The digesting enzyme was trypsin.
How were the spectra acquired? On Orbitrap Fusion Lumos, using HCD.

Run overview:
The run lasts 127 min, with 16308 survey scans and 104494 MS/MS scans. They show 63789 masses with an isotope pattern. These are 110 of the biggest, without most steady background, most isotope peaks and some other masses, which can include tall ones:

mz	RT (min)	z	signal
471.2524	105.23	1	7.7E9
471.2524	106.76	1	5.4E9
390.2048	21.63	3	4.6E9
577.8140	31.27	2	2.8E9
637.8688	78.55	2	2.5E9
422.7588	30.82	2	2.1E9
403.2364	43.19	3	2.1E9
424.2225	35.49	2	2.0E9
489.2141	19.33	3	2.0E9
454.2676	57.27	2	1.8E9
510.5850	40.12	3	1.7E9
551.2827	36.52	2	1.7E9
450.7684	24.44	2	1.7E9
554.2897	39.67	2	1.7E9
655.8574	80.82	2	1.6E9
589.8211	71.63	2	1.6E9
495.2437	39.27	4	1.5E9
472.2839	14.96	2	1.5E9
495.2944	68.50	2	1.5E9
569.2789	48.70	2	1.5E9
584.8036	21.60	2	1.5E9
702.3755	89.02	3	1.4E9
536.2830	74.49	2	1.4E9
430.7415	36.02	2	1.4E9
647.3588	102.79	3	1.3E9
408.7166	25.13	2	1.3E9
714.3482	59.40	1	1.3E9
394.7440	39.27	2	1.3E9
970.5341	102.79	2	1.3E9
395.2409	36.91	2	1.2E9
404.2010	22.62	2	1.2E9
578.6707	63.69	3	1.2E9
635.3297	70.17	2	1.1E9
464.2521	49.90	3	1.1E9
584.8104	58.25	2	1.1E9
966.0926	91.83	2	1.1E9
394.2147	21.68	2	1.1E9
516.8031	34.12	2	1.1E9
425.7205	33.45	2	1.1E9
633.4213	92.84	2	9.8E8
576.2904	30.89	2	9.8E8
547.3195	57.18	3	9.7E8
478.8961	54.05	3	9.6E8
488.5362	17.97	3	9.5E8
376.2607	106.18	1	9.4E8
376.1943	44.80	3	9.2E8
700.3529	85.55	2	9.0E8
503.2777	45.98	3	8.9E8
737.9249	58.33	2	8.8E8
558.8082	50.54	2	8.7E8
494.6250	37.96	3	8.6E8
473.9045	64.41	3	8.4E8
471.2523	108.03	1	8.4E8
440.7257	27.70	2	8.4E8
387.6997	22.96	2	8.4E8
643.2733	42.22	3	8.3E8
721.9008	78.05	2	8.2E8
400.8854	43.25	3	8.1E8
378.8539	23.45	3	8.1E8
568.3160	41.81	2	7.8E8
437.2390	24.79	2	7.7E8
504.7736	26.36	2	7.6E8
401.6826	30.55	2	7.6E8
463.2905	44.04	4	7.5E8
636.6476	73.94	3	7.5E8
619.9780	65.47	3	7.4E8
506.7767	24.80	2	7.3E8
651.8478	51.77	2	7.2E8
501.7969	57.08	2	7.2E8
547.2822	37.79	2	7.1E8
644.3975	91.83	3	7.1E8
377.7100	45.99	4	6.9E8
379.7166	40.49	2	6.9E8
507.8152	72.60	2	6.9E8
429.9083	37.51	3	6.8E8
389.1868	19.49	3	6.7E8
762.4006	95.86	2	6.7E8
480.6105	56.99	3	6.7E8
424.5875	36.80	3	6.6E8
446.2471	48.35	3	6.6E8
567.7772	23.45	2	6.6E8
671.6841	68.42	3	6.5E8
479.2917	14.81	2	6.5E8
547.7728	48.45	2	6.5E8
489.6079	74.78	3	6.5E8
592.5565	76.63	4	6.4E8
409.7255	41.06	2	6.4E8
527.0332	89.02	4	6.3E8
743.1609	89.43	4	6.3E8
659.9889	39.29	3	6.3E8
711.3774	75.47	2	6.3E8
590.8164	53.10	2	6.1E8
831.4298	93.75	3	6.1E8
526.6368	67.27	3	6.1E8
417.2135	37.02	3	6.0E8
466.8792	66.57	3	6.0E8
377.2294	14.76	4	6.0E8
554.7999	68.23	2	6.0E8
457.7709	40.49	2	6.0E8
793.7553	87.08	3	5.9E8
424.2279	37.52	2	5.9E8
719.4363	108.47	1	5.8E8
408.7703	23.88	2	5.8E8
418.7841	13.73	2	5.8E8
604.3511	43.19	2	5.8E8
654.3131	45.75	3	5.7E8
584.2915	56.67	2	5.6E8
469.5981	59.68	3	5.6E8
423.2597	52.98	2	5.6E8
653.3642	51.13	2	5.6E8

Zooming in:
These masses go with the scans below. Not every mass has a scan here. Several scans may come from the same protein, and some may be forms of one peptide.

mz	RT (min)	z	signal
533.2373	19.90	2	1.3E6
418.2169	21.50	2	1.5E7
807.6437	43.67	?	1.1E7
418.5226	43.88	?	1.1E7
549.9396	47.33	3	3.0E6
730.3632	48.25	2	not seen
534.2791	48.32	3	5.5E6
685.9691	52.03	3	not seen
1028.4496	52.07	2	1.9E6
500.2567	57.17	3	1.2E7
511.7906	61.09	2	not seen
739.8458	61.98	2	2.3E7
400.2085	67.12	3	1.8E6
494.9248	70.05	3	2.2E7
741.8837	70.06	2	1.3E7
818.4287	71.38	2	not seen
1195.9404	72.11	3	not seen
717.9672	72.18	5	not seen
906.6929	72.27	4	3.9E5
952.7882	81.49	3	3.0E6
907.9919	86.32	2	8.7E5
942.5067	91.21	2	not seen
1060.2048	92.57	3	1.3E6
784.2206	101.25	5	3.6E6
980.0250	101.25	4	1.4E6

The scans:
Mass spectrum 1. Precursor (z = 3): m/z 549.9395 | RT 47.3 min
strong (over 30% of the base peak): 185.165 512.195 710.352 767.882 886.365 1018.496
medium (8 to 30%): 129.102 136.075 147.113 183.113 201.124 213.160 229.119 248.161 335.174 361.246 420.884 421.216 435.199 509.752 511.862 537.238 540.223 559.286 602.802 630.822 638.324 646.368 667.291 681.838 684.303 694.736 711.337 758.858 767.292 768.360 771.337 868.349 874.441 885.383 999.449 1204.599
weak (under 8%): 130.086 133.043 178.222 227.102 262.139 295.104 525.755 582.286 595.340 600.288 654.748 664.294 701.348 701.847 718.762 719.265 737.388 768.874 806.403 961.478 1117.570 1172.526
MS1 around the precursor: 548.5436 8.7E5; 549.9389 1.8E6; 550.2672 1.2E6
Interpretation: LDGSASVGSHNFDITK (secure)
Peak labels: 129.102 y1-H2O; 130.086 y1-NH3; 147.113 y1; 201.124 a2; 229.119 b2; 248.161 y2; 361.246 y3; 509.752 y9²⁺; 559.286 y10²⁺; 602.802 y11²⁺; 638.324 y12²⁺; 681.838 y13²⁺; 701.348 y14-H2O²⁺; 701.847 y14-H2O²⁺+i; 710.352 y14²⁺; 737.388 y6; 758.858 y15-H2O²⁺; 874.441 y7; 961.478 y8; 1018.496 y9; 1117.570 y10; 1172.526 b12; 1204.599 y11

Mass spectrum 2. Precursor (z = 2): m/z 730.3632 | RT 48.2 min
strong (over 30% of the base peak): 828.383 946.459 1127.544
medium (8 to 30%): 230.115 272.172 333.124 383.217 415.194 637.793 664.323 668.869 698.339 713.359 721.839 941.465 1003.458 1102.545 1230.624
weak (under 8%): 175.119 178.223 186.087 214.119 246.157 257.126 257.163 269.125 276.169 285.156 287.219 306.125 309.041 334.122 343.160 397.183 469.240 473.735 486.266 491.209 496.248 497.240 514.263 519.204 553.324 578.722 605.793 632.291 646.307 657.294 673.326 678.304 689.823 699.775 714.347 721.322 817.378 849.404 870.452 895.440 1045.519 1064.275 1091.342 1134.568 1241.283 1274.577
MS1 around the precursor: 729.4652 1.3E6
Interpretation: TQQGVPGQPMNFR (secure)
Peak labels: 175.119 y1; 230.115 b2; 285.156 int QGV; 397.183 b4-H2O; 415.194 b4; 473.735 y8²⁺; 486.266 a5; 496.248 b5-H2O; 497.240 b5-NH3; 514.263 b5; 664.323 y5; 721.839 precursor-NH3²⁺; 849.404 y7; 946.459 y8; 1045.519 y9; 1102.545 y10

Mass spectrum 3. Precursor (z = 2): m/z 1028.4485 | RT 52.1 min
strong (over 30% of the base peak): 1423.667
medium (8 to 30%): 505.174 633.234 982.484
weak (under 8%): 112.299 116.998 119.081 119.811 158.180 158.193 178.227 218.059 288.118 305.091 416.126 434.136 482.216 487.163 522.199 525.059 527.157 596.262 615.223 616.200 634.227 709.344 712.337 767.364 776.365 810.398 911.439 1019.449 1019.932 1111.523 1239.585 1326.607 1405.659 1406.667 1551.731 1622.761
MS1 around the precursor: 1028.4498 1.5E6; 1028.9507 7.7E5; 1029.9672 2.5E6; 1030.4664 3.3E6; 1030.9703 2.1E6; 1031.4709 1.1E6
Interpretation: C[+57.0215]GSEAQPSQEATTLNC[+57.0215]FR (secure)
Peak labels: 218.059 b2; 288.118 int SEA; 305.091 b3; 416.126 b4-H2O; 434.136 b4; 482.216 y3; 487.163 b5-H2O; 505.174 b5; 596.262 y4; 615.223 b6-H2O; 616.200 b6-NH3; 633.234 b6; 709.344 y5; 712.337 y12²⁺; 767.364 y13-H2O²⁺; 776.365 y13²⁺; 810.398 y6; 911.439 y7; 982.484 y8; 1019.449 precursor-H2O²⁺; 1019.932 precursor-NH3²⁺; 1111.523 y9; 1239.585 y10; 1326.607 y11; 1405.659 y12-H2O; 1406.667 y12-H2O+i; 1423.667 y12; 1551.731 y13; 1622.761 y14

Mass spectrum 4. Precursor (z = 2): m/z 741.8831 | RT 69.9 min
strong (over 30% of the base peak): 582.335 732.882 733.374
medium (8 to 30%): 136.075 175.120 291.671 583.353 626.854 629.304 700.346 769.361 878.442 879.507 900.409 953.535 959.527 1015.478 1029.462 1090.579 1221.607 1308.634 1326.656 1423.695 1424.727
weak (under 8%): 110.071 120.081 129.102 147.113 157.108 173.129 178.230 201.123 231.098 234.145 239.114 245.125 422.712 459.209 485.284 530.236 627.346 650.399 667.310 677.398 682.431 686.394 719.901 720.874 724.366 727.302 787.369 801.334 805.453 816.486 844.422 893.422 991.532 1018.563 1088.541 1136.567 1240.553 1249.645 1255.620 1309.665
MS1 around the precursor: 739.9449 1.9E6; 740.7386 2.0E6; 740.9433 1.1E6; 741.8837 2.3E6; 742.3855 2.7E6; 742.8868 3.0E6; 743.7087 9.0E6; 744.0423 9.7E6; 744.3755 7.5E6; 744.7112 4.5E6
Interpretation: RALLEVYNMMSR (secure)
Peak labels: 136.075 Imm-Y; 157.108 y1-H2O; 175.120 y1; 245.125 y2-NH3; 583.353 b5; 682.431 b6; 732.882 precursor-H2O²⁺; 733.374 precursor-NH3²⁺; 801.334 y6; 900.409 y7; 959.527 b8; 1029.462 y8; 1090.579 b9; 1221.607 b10; 1255.620 y10; 1308.634 b11; 1326.656 y11

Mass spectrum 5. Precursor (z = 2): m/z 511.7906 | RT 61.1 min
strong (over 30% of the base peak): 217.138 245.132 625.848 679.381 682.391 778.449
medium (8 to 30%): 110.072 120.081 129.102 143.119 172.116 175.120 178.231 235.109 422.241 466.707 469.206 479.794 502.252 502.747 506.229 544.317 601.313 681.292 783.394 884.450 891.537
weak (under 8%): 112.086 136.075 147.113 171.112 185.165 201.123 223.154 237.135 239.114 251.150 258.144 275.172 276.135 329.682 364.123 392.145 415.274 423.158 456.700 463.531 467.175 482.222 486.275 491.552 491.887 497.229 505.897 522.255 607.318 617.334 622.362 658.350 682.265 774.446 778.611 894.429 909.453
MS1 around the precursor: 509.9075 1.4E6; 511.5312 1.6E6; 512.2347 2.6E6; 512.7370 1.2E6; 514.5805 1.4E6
Interpretation: MLVGTVFQK (secure)
Peak labels: 120.081 Imm-F; 129.102 y1-H2O; 147.113 y1; 217.138 a2; 245.132 b2; 258.144 y2-NH3; 275.172 y2; 422.241 y3; 622.362 y5; 679.381 y6; 778.449 y7; 891.537 y8

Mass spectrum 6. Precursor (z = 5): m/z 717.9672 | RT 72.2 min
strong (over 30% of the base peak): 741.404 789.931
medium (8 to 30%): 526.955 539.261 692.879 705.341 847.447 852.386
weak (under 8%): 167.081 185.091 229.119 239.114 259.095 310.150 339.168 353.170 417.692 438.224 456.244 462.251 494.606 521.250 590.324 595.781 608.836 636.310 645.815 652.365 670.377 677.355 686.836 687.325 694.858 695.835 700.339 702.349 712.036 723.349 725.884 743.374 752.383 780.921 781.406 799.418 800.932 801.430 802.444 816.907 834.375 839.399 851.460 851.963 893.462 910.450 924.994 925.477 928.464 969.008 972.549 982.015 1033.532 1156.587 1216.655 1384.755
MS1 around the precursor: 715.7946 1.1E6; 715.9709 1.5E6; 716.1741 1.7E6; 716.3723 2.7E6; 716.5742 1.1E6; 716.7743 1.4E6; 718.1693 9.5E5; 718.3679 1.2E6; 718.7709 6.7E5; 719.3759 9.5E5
Interpretation: THAAGTPSEPSATVTIEELDPPPAPTLTVDRESAK (probable)
Peak labels: 167.081 int PS-H2O; 185.091 int PS; 229.119 int LD; 239.114 b2; 259.095 int EE; 310.150 b3; 353.170 b8-H2O²⁺; 417.692 b9-H2O²⁺; 456.244 int PSATV; 462.251 y13³⁺; 494.606 y14³⁺; 521.250 b6-H2O; 526.955 y15³⁺; 539.261 b6; 590.324 y5; 595.781 b13-H2O²⁺; 608.836 y11²⁺; 636.310 b7; 692.879 y13²⁺; 695.835 b15-H2O²⁺; 705.341 y6; 723.349 b8; 741.404 y14²⁺; 752.383 b16-H2O²⁺; 780.921 y15-H2O²⁺; 781.406 y15-NH3²⁺; 789.931 y15²⁺; 816.907 b17-H2O²⁺; 834.375 b9-H2O; 847.447 y16²⁺; 852.386 b9; 1216.655 y11; 1384.755 y13

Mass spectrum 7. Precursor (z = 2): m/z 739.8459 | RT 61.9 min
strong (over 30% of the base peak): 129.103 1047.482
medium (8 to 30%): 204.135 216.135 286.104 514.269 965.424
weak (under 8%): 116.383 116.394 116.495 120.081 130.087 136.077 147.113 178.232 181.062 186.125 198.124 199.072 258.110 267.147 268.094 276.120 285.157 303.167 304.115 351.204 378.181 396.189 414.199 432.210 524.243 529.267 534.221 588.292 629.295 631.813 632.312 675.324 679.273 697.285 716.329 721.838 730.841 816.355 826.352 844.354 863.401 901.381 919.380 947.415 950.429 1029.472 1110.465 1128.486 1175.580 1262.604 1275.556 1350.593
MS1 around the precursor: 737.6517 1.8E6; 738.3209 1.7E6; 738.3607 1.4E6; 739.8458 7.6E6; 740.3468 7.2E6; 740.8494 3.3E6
Interpretation: [+42.0106]-SSSKPSFSDYFGK (secure)
Peak labels: 120.081 Imm-F; 129.103 y1-H2O; 130.087 y1-NH3; 136.077 Imm-Y; 147.113 y1; 186.125 y2-H2O; 198.124 int SK-H2O; 199.072 b2-H2O; 204.135 y2; 216.135 int SK; 276.120 a3; 285.157 int SSK-H2O; 286.104 b3-H2O; 303.167 int SSK; 304.115 b3; 351.204 y3; 414.199 b4-H2O; 432.210 b4; 514.269 y4; 524.243 y9²⁺; 529.267 b5; 534.221 int PSFSD; 588.292 y10²⁺; 629.295 y5; 631.813 y11²⁺; 632.312 y11²⁺+i; 675.324 y12²⁺; 697.285 int PSFSDY; 716.329 y6; 730.841 precursor-H2O²⁺; 863.401 y7; 947.415 b9-H2O; 950.429 y8; 965.424 b9; 1029.472 y9-H2O; 1047.482 y9; 1128.486 b10; 1175.580 y10; 1262.604 y11; 1275.556 b11

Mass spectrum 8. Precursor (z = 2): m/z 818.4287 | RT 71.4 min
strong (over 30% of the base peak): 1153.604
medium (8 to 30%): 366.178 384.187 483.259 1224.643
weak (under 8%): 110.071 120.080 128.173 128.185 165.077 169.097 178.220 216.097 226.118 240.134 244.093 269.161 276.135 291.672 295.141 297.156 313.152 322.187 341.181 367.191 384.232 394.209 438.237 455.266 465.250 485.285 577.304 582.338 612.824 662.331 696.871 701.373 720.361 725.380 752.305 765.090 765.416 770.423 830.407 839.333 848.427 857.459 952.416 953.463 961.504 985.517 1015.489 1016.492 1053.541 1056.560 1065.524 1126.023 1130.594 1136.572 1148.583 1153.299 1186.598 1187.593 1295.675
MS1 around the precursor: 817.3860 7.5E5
Interpretation: VSGPAAPAQSYTALFR (secure)
Peak labels: 120.080 Imm-F; 169.097 b2-H2O; 216.097 int QS; 226.118 b3-H2O; 240.134 int PAA; 297.156 int PAQ; 313.152 int SGPA; 322.187 y2; 341.181 b4; 384.187 int PAQS; 394.209 b5-H2O; 455.266 a6; 465.250 b6-H2O; 483.259 b6; 577.304 y10²⁺; 612.824 y11²⁺; 696.871 y13²⁺; 725.380 y14²⁺; 770.423 y6; 848.427 b10-H2O; 857.459 y7; 985.517 y8; 1056.560 y9; 1136.572 y10-NH3; 1153.604 y10; 1224.643 y11; 1295.675 y12

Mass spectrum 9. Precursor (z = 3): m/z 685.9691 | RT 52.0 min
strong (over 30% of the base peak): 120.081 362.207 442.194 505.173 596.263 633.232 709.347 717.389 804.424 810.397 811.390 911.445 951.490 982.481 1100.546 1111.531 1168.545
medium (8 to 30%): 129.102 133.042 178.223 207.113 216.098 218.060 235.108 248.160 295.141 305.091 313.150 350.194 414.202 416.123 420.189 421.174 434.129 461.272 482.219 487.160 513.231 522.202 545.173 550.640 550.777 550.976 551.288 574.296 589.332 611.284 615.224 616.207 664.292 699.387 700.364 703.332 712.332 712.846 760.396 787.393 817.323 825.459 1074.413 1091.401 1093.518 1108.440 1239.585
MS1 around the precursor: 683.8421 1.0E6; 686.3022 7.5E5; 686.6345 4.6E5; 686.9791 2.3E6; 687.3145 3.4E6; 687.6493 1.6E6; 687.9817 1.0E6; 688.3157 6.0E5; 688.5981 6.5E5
The same neutral mass as scan 3, at another charge and at about the same time. Recurring here: that scan's y4, y5, y6, y7, y8, y9, y10 and y12²⁺.
Interpretation: C[+57.0215]GSEAQPSQEATTLNC[+57.0215]FR (secure)
Peak labels: 120.081 Imm-F; 133.042 a1; 216.098 int SQ; 218.060 b2; 295.141 int QPS-H2O; 305.091 b3; 313.150 int QPS; 416.123 b4-H2O; 434.129 b4; 442.194 int PSQE; 482.219 y3; 487.160 b5-H2O; 505.173 b5; 513.231 int PSQEA; 596.263 y4; 611.284 y10-H2O²⁺; 615.224 b6-H2O; 616.207 b6-NH3; 633.232 b6; 703.332 y12-H2O²⁺; 709.347 y5; 712.332 y12²⁺; 810.397 y6; 817.323 b8; 911.445 y7; 982.481 y8; 1074.413 b10; 1093.518 y9-H2O; 1111.531 y9; 1239.585 y10
Looks chimeric with: FSGQLNNEGC[+57.0215]FSQQVNTK (3+), giving 235.108 b2; 248.160 y2; 362.207 y3; 420.189 b4; 461.272 y4; 589.332 y5; 717.389 y6; 804.424 y7; 951.490 y8; 1168.545 y10

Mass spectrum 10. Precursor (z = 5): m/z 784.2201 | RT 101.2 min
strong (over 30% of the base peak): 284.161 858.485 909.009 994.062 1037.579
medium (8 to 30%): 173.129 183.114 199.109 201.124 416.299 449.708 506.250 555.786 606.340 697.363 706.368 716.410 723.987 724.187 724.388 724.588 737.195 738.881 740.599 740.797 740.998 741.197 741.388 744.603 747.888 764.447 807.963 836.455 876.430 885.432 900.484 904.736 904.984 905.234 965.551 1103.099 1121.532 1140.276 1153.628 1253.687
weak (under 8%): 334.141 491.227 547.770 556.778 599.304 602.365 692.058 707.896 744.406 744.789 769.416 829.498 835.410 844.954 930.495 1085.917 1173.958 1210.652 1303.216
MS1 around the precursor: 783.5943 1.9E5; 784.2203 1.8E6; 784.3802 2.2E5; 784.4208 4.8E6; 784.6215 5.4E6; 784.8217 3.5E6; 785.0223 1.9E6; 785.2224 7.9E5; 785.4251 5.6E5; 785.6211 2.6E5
Interpretation: LSTPTYGDLNHLVSLTMSGITTSLRFPGQLNADLRK (probable)
Peak labels: 173.129 a2; 183.114 b2-H2O; 199.109 int TP; 201.124 b2; 284.161 b3-H2O; 416.299 y3; 602.365 y5; 606.340 y16³⁺; 692.058 y19³⁺; 697.363 b13-H2O²⁺; 706.368 b13²⁺; 707.896 y12²⁺; 716.410 y6; 723.987 y33⁵⁺; 724.187 y33⁵⁺+i; 724.388 y33⁵⁺+2i; 724.588 y33⁵⁺+3i; 764.447 y13²⁺; 769.416 y21³⁺; 807.963 y14²⁺; 829.498 y7; 858.485 y15²⁺; 909.009 y16²⁺; 965.551 y17²⁺; 994.062 y18²⁺; 1037.579 y19²⁺; 1103.099 y20²⁺; 1153.628 y21²⁺; 1253.687 y23²⁺; 1303.216 y24²⁺

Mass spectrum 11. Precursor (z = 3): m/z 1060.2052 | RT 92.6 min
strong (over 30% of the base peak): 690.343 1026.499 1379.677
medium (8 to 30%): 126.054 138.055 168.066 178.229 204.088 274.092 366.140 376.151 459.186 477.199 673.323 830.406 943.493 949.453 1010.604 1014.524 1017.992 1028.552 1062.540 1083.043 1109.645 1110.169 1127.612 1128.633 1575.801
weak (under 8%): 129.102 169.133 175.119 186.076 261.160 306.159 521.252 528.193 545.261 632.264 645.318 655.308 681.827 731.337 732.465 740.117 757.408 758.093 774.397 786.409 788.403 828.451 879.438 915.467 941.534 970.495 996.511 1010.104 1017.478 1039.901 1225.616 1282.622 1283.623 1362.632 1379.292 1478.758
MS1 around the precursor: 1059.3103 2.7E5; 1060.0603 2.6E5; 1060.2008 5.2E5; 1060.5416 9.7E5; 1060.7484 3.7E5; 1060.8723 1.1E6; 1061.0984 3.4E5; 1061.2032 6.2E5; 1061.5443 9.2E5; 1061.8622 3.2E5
Interpretation: WTDTQVVLALPYDTPVPGYLNNTVNTMR (secure)
Peak labels: 175.119 y1; 306.159 y2; 376.151 int PYD; 477.199 int PYDT; 521.252 y4; 632.264 b5; 673.323 int PYDTPV; 681.827 y12-NH3²⁺; 690.343 y12²⁺; 731.337 b6; 788.403 y14²⁺; 830.406 b7; 943.493 b8; 949.453 y8; 996.511 b9-H2O; 1014.524 b9; 1017.992 y18-NH3²⁺; 1026.499 y18²⁺; 1062.540 y9; 1083.043 y19²⁺; 1127.612 b10; 1282.622 y11; 1283.623 y11+i; 1379.677 y12; 1478.758 y13; 1575.801 y14

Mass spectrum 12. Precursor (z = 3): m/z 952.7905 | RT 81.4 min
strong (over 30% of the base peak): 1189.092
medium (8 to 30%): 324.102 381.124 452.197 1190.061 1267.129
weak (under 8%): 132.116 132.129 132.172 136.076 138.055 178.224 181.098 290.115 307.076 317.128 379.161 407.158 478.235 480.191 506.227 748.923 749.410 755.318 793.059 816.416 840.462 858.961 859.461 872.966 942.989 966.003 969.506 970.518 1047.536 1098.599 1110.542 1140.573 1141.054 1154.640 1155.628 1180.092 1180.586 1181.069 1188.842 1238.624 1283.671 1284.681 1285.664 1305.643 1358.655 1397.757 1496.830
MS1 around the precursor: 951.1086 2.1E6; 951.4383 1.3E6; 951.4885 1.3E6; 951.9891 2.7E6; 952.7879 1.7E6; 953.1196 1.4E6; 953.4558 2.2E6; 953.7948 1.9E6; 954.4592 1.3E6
Interpretation: YC[+57.0215]GVPGEYWLGNDRISQLTNMGPTK (probable)
Peak labels: 136.076 Imm-Y; 317.128 int C[+57.0215]GV; 324.102 b2; 381.124 b3; 452.197 a4; 480.191 b4; 816.416 y15²⁺; 872.966 y16²⁺; 966.003 y17²⁺; 1047.536 y18²⁺; 1140.573 y20²⁺; 1180.092 y21-H2O²⁺; 1180.586 y21-NH3²⁺; 1189.092 y21²⁺; 1238.624 y22²⁺; 1267.129 y23²⁺
Looks chimeric with: ADGYVLEGKELEFYLR (2+), giving 407.158 b4; 506.227 b5; 840.462 y6; 969.506 y7; 1283.671 y10

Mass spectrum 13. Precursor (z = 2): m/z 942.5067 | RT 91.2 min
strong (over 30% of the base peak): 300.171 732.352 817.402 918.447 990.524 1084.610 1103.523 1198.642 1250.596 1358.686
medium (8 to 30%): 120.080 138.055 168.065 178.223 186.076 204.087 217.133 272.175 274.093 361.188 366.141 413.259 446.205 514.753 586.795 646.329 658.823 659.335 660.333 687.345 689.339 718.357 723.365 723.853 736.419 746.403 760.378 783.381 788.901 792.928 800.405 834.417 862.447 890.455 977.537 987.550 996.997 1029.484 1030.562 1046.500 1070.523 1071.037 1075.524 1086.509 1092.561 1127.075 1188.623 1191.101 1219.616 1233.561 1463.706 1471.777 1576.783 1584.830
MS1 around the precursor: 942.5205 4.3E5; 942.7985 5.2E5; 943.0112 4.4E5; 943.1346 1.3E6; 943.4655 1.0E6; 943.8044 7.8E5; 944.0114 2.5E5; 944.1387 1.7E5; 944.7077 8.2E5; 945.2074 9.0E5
Interpretation: WLLLC[+57.0215]NPGLAETIVER (probable)
Peak labels: 272.175 a2; 300.171 b2; 413.259 b3; 746.403 y6; 783.381 b6-NH3; 792.928 y14²⁺; 800.405 b6; 987.550 y9; 1084.610 y10; 1198.642 y11; 1358.686 y12; 1471.777 y13; 1584.830 y14
Looks chimeric with: SGPFGQLFRPDNFIFGQTGAGNNWAK (3+), giving 446.205 b5; 687.345 b7; 689.339 y6; 760.378 y7; 817.402 y8; 834.417 b8; 918.447 y9; 990.524 b9; 1046.500 y10; 1103.523 y11; 1250.596 y12; 1463.706 b13

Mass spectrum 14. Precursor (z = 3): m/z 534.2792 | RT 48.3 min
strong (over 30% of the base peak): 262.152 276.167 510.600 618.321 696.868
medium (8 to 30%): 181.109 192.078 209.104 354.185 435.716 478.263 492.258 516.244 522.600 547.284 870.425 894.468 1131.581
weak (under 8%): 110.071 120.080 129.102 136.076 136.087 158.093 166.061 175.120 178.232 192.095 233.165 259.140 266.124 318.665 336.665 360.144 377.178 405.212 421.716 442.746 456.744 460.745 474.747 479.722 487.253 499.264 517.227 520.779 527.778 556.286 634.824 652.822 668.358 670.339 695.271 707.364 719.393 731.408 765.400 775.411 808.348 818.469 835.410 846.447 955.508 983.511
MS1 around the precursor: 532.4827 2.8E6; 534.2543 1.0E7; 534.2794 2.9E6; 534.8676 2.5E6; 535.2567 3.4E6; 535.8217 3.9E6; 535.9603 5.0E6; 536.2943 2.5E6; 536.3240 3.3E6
Interpretation: AHGGRIDYIAGLDSR (secure)
Peak labels: 110.071 Imm-H; 136.076 Imm-Y; 158.093 y1-NH3; 175.120 y1; 181.109 a2; 209.104 b2; 262.152 y2; 266.124 b3; 354.185 b7²⁺; 377.178 y3; 405.212 int YIAG; 435.716 b8²⁺; 492.258 b9²⁺; 510.600 y14³⁺; 527.778 b10²⁺; 547.284 y5; 556.286 b11²⁺; 618.321 y6; 668.358 y12²⁺; 670.339 b13²⁺; 696.868 y13²⁺; 707.364 b7; 731.408 y7; 765.400 y14²⁺; 870.425 b8; 894.468 y8; 983.511 b9

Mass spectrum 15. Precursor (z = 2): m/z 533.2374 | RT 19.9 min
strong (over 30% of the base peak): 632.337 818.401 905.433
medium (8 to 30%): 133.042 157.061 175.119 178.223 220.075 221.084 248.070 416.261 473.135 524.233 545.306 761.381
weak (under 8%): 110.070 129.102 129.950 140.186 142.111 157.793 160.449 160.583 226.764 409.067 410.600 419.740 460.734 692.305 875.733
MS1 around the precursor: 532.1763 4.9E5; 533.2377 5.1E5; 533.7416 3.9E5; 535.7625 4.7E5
Interpretation: C[+57.0215]SGESEQLR (secure)
Peak labels: 133.042 a1; 175.119 y1; 220.075 a2; 248.070 b2; 416.261 y3; 524.233 precursor-H2O²⁺; 545.306 y4; 632.337 y5; 761.381 y6; 818.401 y7; 905.433 y8

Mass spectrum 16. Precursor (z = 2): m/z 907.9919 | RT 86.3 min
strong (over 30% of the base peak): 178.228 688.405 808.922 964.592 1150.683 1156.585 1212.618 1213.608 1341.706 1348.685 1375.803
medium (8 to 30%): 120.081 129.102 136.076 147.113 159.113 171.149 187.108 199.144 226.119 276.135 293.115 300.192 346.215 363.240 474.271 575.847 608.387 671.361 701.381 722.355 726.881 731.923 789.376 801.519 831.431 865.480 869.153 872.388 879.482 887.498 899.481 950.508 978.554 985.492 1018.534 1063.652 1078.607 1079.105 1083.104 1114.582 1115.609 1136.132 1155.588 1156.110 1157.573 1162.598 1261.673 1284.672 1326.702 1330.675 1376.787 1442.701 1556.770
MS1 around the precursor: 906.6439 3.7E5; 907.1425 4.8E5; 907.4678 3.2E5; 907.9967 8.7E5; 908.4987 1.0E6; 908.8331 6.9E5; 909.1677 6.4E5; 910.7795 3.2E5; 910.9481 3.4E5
Interpretation: VVFQPEHISFEELLK (secure)
Peak labels: 120.081 Imm-F; 129.102 y1-H2O; 147.113 y1; 171.149 a2; 199.144 b2; 346.215 b3; 474.271 b4; 671.361 y11²⁺; 726.881 y12-NH3²⁺; 808.922 y13²⁺; 899.481 precursor-NH3²⁺; 950.508 b8; 978.554 y8; 1115.609 y9; 1341.706 y11; 1442.701 b12
Looks chimeric with: SVLLM[+15.9949]KPEAEFSPQSVYNLLSVKK (3+), giving 187.108 b2; 300.192 b3; 688.405 b6; 801.519 y7; 1063.652 y9; 1114.582 b10; 1150.683 y10; 1348.685 b12; 1375.803 y12

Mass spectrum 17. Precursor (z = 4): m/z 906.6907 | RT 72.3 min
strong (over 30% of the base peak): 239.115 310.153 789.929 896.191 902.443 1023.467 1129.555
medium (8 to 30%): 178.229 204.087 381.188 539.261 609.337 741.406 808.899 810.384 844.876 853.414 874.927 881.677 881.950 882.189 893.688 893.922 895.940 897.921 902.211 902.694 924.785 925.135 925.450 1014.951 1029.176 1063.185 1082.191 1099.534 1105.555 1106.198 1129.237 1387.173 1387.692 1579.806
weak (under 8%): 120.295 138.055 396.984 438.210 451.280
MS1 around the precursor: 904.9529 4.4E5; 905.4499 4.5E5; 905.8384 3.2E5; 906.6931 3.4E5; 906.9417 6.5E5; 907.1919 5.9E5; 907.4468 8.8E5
Interpretation: THAAGTPSEPSATVTIEELDPPPAPTLTVDRESAK with a calcium ion in place of two protons (+37.947 Da) (unlocalised) (uncertain)
Peak labels: 239.115 b2; 310.153 b3; 381.188 b4; 438.210 b5; 539.261 b6; 741.406 y14²⁺; 789.929 y15²⁺; 844.876 b17²⁺; 902.443 precursor-NH3⁴⁺; 902.694 precursor-NH3⁴⁺+i; 1023.467 b20²⁺; 1029.176 y29³⁺; 1105.555 y32³⁺; 1129.237 y33³⁺

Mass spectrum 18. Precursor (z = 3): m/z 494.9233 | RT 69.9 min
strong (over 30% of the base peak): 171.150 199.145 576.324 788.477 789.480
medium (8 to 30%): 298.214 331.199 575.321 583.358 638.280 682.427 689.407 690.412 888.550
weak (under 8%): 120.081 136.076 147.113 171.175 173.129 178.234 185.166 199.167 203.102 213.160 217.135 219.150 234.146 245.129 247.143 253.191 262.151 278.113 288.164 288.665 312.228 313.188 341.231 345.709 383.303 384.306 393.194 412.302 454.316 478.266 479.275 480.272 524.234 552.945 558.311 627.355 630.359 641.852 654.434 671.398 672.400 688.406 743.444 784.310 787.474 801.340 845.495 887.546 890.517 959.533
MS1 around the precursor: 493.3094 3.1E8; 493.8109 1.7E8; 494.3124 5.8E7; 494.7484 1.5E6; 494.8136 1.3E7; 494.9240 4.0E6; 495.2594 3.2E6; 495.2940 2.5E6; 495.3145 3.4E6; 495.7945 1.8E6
The same neutral mass as scan 4, at another charge and at about the same time. The peaks in common include that scan's b5, b6, b8 and y6.
Interpretation: RALLEVYNMMSR (probable)
Peak labels: 136.076 Imm-Y; 219.150 b4-NH3²⁺; 245.129 y2-NH3; 262.151 y2; 341.231 b3; 393.194 y3; 454.316 b4; 480.272 b8²⁺; 524.234 y4; 583.358 b5; 638.280 y5; 654.434 a6; 682.427 b6; 784.310 y6-NH3; 801.340 y6; 845.495 b7; 959.533 b8

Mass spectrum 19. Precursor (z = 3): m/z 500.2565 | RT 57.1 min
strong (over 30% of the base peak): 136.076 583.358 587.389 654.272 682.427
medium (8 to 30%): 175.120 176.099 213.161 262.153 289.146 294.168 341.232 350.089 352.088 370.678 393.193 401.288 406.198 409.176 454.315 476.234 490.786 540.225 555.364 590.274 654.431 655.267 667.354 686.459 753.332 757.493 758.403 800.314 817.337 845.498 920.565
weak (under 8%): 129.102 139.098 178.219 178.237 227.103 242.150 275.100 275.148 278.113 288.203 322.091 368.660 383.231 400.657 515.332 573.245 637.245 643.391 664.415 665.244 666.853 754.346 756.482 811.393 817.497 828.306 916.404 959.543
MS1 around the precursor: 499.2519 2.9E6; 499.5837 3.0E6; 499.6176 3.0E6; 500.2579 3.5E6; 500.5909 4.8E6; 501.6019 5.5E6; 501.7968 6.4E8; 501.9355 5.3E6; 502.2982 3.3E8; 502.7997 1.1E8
Against scan 4, this peptide measures about 16.00 Da heavier. Shared peaks include scan 4's b5, b6, b8 and y1. Moved by the same mass: that scan's y6 to 817.337, y7 to 916.404.
Interpretation: RALLEVYNM[+15.9949]MSR (favoured); else RALLEVYNMM[+15.9949]SR (outside chance)
Peak labels, taking the likeliest candidate: 136.076 Imm-Y; 175.120 y1; 262.153 y2; 278.113 int YN; 341.232 b3; 393.193 y3; 400.657 y6-NH3²⁺; 409.176 y6²⁺; 454.315 b4; 476.234 y4-CH4SO; 540.225 y4; 555.364 a5; 583.358 b5; 590.274 y5-CH4SO; 637.245 y5-NH3; 654.272 y5; 654.431 a6; 664.415 b6-H2O; 682.427 b6; 800.314 y6-NH3; 817.337 y6; 817.497 a7; 845.498 b7; 916.404 y7; 959.543 b8

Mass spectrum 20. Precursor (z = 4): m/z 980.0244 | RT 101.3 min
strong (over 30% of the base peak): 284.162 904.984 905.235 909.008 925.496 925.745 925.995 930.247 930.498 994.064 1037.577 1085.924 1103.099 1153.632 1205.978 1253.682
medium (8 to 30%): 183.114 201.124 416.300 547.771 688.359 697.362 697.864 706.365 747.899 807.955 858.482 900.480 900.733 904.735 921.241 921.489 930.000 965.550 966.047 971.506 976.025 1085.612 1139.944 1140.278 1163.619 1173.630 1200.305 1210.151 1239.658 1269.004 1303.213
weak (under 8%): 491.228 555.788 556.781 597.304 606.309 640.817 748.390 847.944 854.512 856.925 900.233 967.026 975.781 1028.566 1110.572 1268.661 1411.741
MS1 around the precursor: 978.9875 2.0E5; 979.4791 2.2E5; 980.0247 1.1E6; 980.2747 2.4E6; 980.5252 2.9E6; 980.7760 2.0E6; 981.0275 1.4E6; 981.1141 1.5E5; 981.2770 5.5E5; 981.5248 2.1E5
Same neutral mass as scan 10, in a different charge state and at about the same time. The peaks in common include that scan's y16²⁺, y17²⁺, y18²⁺, y19²⁺, y20²⁺, y21²⁺, y23²⁺ and y24²⁺.
Interpretation: LSTPTYGDLNHLVSLTMSGITTSLRFPGQLNADLRK (probable)
Peak labels: 183.114 b2-H2O; 201.124 b2; 284.162 b3-H2O; 416.300 y3; 697.362 b13-H2O²⁺; 697.864 b13-NH3²⁺; 706.365 b13²⁺; 807.955 y14²⁺; 847.944 b16-H2O²⁺; 858.482 y15²⁺; 904.735 y33⁴⁺; 904.984 y33⁴⁺+i; 905.235 y33⁴⁺+2i; 909.008 y16²⁺; 930.000 y34⁴⁺; 930.247 y34⁴⁺+i; 930.498 y34⁴⁺+2i; 965.550 y17²⁺; 966.047 y17²⁺+i; 975.781 precursor-NH3⁴⁺; 976.025 precursor-NH3⁴⁺+i; 994.064 y18²⁺; 1028.566 y19-H2O²⁺; 1037.577 y19²⁺; 1103.099 y20²⁺; 1139.944 y31³⁺; 1140.278 y31³⁺+i; 1153.632 y21²⁺; 1173.630 y32³⁺; 1205.978 y33³⁺; 1210.151 y22²⁺; 1239.658 y34³⁺; 1253.682 y23²⁺; 1268.661 y35³⁺; 1269.004 y35³⁺+i; 1303.213 y24²⁺; 1411.741 b13

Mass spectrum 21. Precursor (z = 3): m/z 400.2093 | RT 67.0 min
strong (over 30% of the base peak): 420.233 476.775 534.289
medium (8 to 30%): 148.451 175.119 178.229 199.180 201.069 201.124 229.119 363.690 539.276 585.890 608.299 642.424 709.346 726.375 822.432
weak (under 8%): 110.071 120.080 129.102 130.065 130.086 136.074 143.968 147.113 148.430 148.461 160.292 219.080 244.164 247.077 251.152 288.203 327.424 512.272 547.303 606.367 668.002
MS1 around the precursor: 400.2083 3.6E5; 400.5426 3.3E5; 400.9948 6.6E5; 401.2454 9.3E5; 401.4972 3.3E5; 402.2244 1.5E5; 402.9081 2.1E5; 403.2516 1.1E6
Interpretation: MDILTYMRR (secure)
Peak labels: 136.074 Imm-Y; 175.119 y1; 201.124 int DI-CO; 219.080 a2; 229.119 int DI; 247.077 b2; 363.690 y5²⁺; 420.233 y6²⁺; 476.775 y7²⁺; 534.289 y8²⁺; 608.299 y4-NH3; 709.346 y5-NH3; 726.375 y5; 822.432 y6-NH3

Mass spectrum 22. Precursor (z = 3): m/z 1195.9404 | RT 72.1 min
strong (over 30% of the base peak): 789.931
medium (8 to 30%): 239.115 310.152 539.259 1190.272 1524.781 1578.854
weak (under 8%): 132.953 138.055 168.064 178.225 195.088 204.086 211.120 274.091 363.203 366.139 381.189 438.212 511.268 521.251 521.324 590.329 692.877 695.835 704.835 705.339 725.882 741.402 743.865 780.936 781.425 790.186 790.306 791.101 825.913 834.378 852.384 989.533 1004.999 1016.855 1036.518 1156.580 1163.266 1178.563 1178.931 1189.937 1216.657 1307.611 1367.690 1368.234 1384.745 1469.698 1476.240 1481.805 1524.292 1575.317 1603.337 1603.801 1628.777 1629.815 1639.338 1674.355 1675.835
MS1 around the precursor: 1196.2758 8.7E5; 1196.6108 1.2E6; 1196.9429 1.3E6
The same neutral mass as scan 6, in a different charge state and at about the same time. The peaks in common include scan 6's b6, b9, y5, y11, y13, y13²⁺, y14²⁺ and y15²⁺.
Interpretation: THAAGTPSEPSATVTIEELDPPPAPTLTVDRESAK (probable)
Peak labels: 211.120 a2; 239.115 b2; 310.152 b3; 363.203 int PPPA; 381.189 b4; 438.212 b5; 521.251 b6-H2O; 539.259 b6; 590.329 y5; 692.877 y13²⁺; 695.835 b15-H2O²⁺; 704.835 b15²⁺; 705.339 b15²⁺+i; 741.402 y14²⁺; 781.425 y15-NH3²⁺; 789.931 y15²⁺; 825.913 b17²⁺; 834.378 b9-H2O; 852.384 b9; 1189.937 precursor-H2O³⁺; 1190.272 precursor-NH3³⁺; 1216.657 y11; 1307.611 b14; 1384.745 y13; 1481.805 y14; 1524.292 y29²⁺; 1524.781 y29²⁺+i; 1578.854 y15; 1629.815 y32-H2O²⁺; 1674.355 y33²⁺

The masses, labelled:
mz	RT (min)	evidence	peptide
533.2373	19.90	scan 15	C[+57.0215]SGESEQLR
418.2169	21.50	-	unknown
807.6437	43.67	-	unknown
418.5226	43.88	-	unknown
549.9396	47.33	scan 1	LDGSASVGSHNFDITK
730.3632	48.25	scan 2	TQQGVPGQPMNFR
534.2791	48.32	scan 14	AHGGRIDYIAGLDSR
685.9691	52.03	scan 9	C[+57.0215]GSEAQPSQEATTLNC[+57.0215]FR
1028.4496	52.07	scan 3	C[+57.0215]GSEAQPSQEATTLNC[+57.0215]FR
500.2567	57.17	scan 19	RALLEVYNM[+15.9949]MSR (site uncertain)
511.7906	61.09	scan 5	MLVGTVFQK
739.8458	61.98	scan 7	[+42.0106]-SSSKPSFSDYFGK
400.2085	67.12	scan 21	MDILTYMRR
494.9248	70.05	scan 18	RALLEVYNMMSR
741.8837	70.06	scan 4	RALLEVYNMMSR
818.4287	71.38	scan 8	VSGPAAPAQSYTALFR
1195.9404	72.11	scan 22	THAAGTPSEPSATVTIEELDPPPAPTLTVDRESAK
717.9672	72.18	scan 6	THAAGTPSEPSATVTIEELDPPPAPTLTVDRESAK
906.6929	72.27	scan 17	THAAGTPSEPSATVTIEELDPPPAPTLTVDRESAK with a calcium ion in place of two protons (+37.947 Da) (unlocalised) (only a guess)
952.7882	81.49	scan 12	YC[+57.0215]GVPGEYWLGNDRISQLTNMGPTK
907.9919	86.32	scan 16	VVFQPEHISFEELLK
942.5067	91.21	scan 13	WLLLC[+57.0215]NPGLAETIVER
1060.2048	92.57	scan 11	WTDTQVVLALPYDTPVPGYLNNTVNTMR
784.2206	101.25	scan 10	LSTPTYGDLNHLVSLTMSGITTSLRFPGQLNADLRK
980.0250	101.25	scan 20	LSTPTYGDLNHLVSLTMSGITTSLRFPGQLNADLRK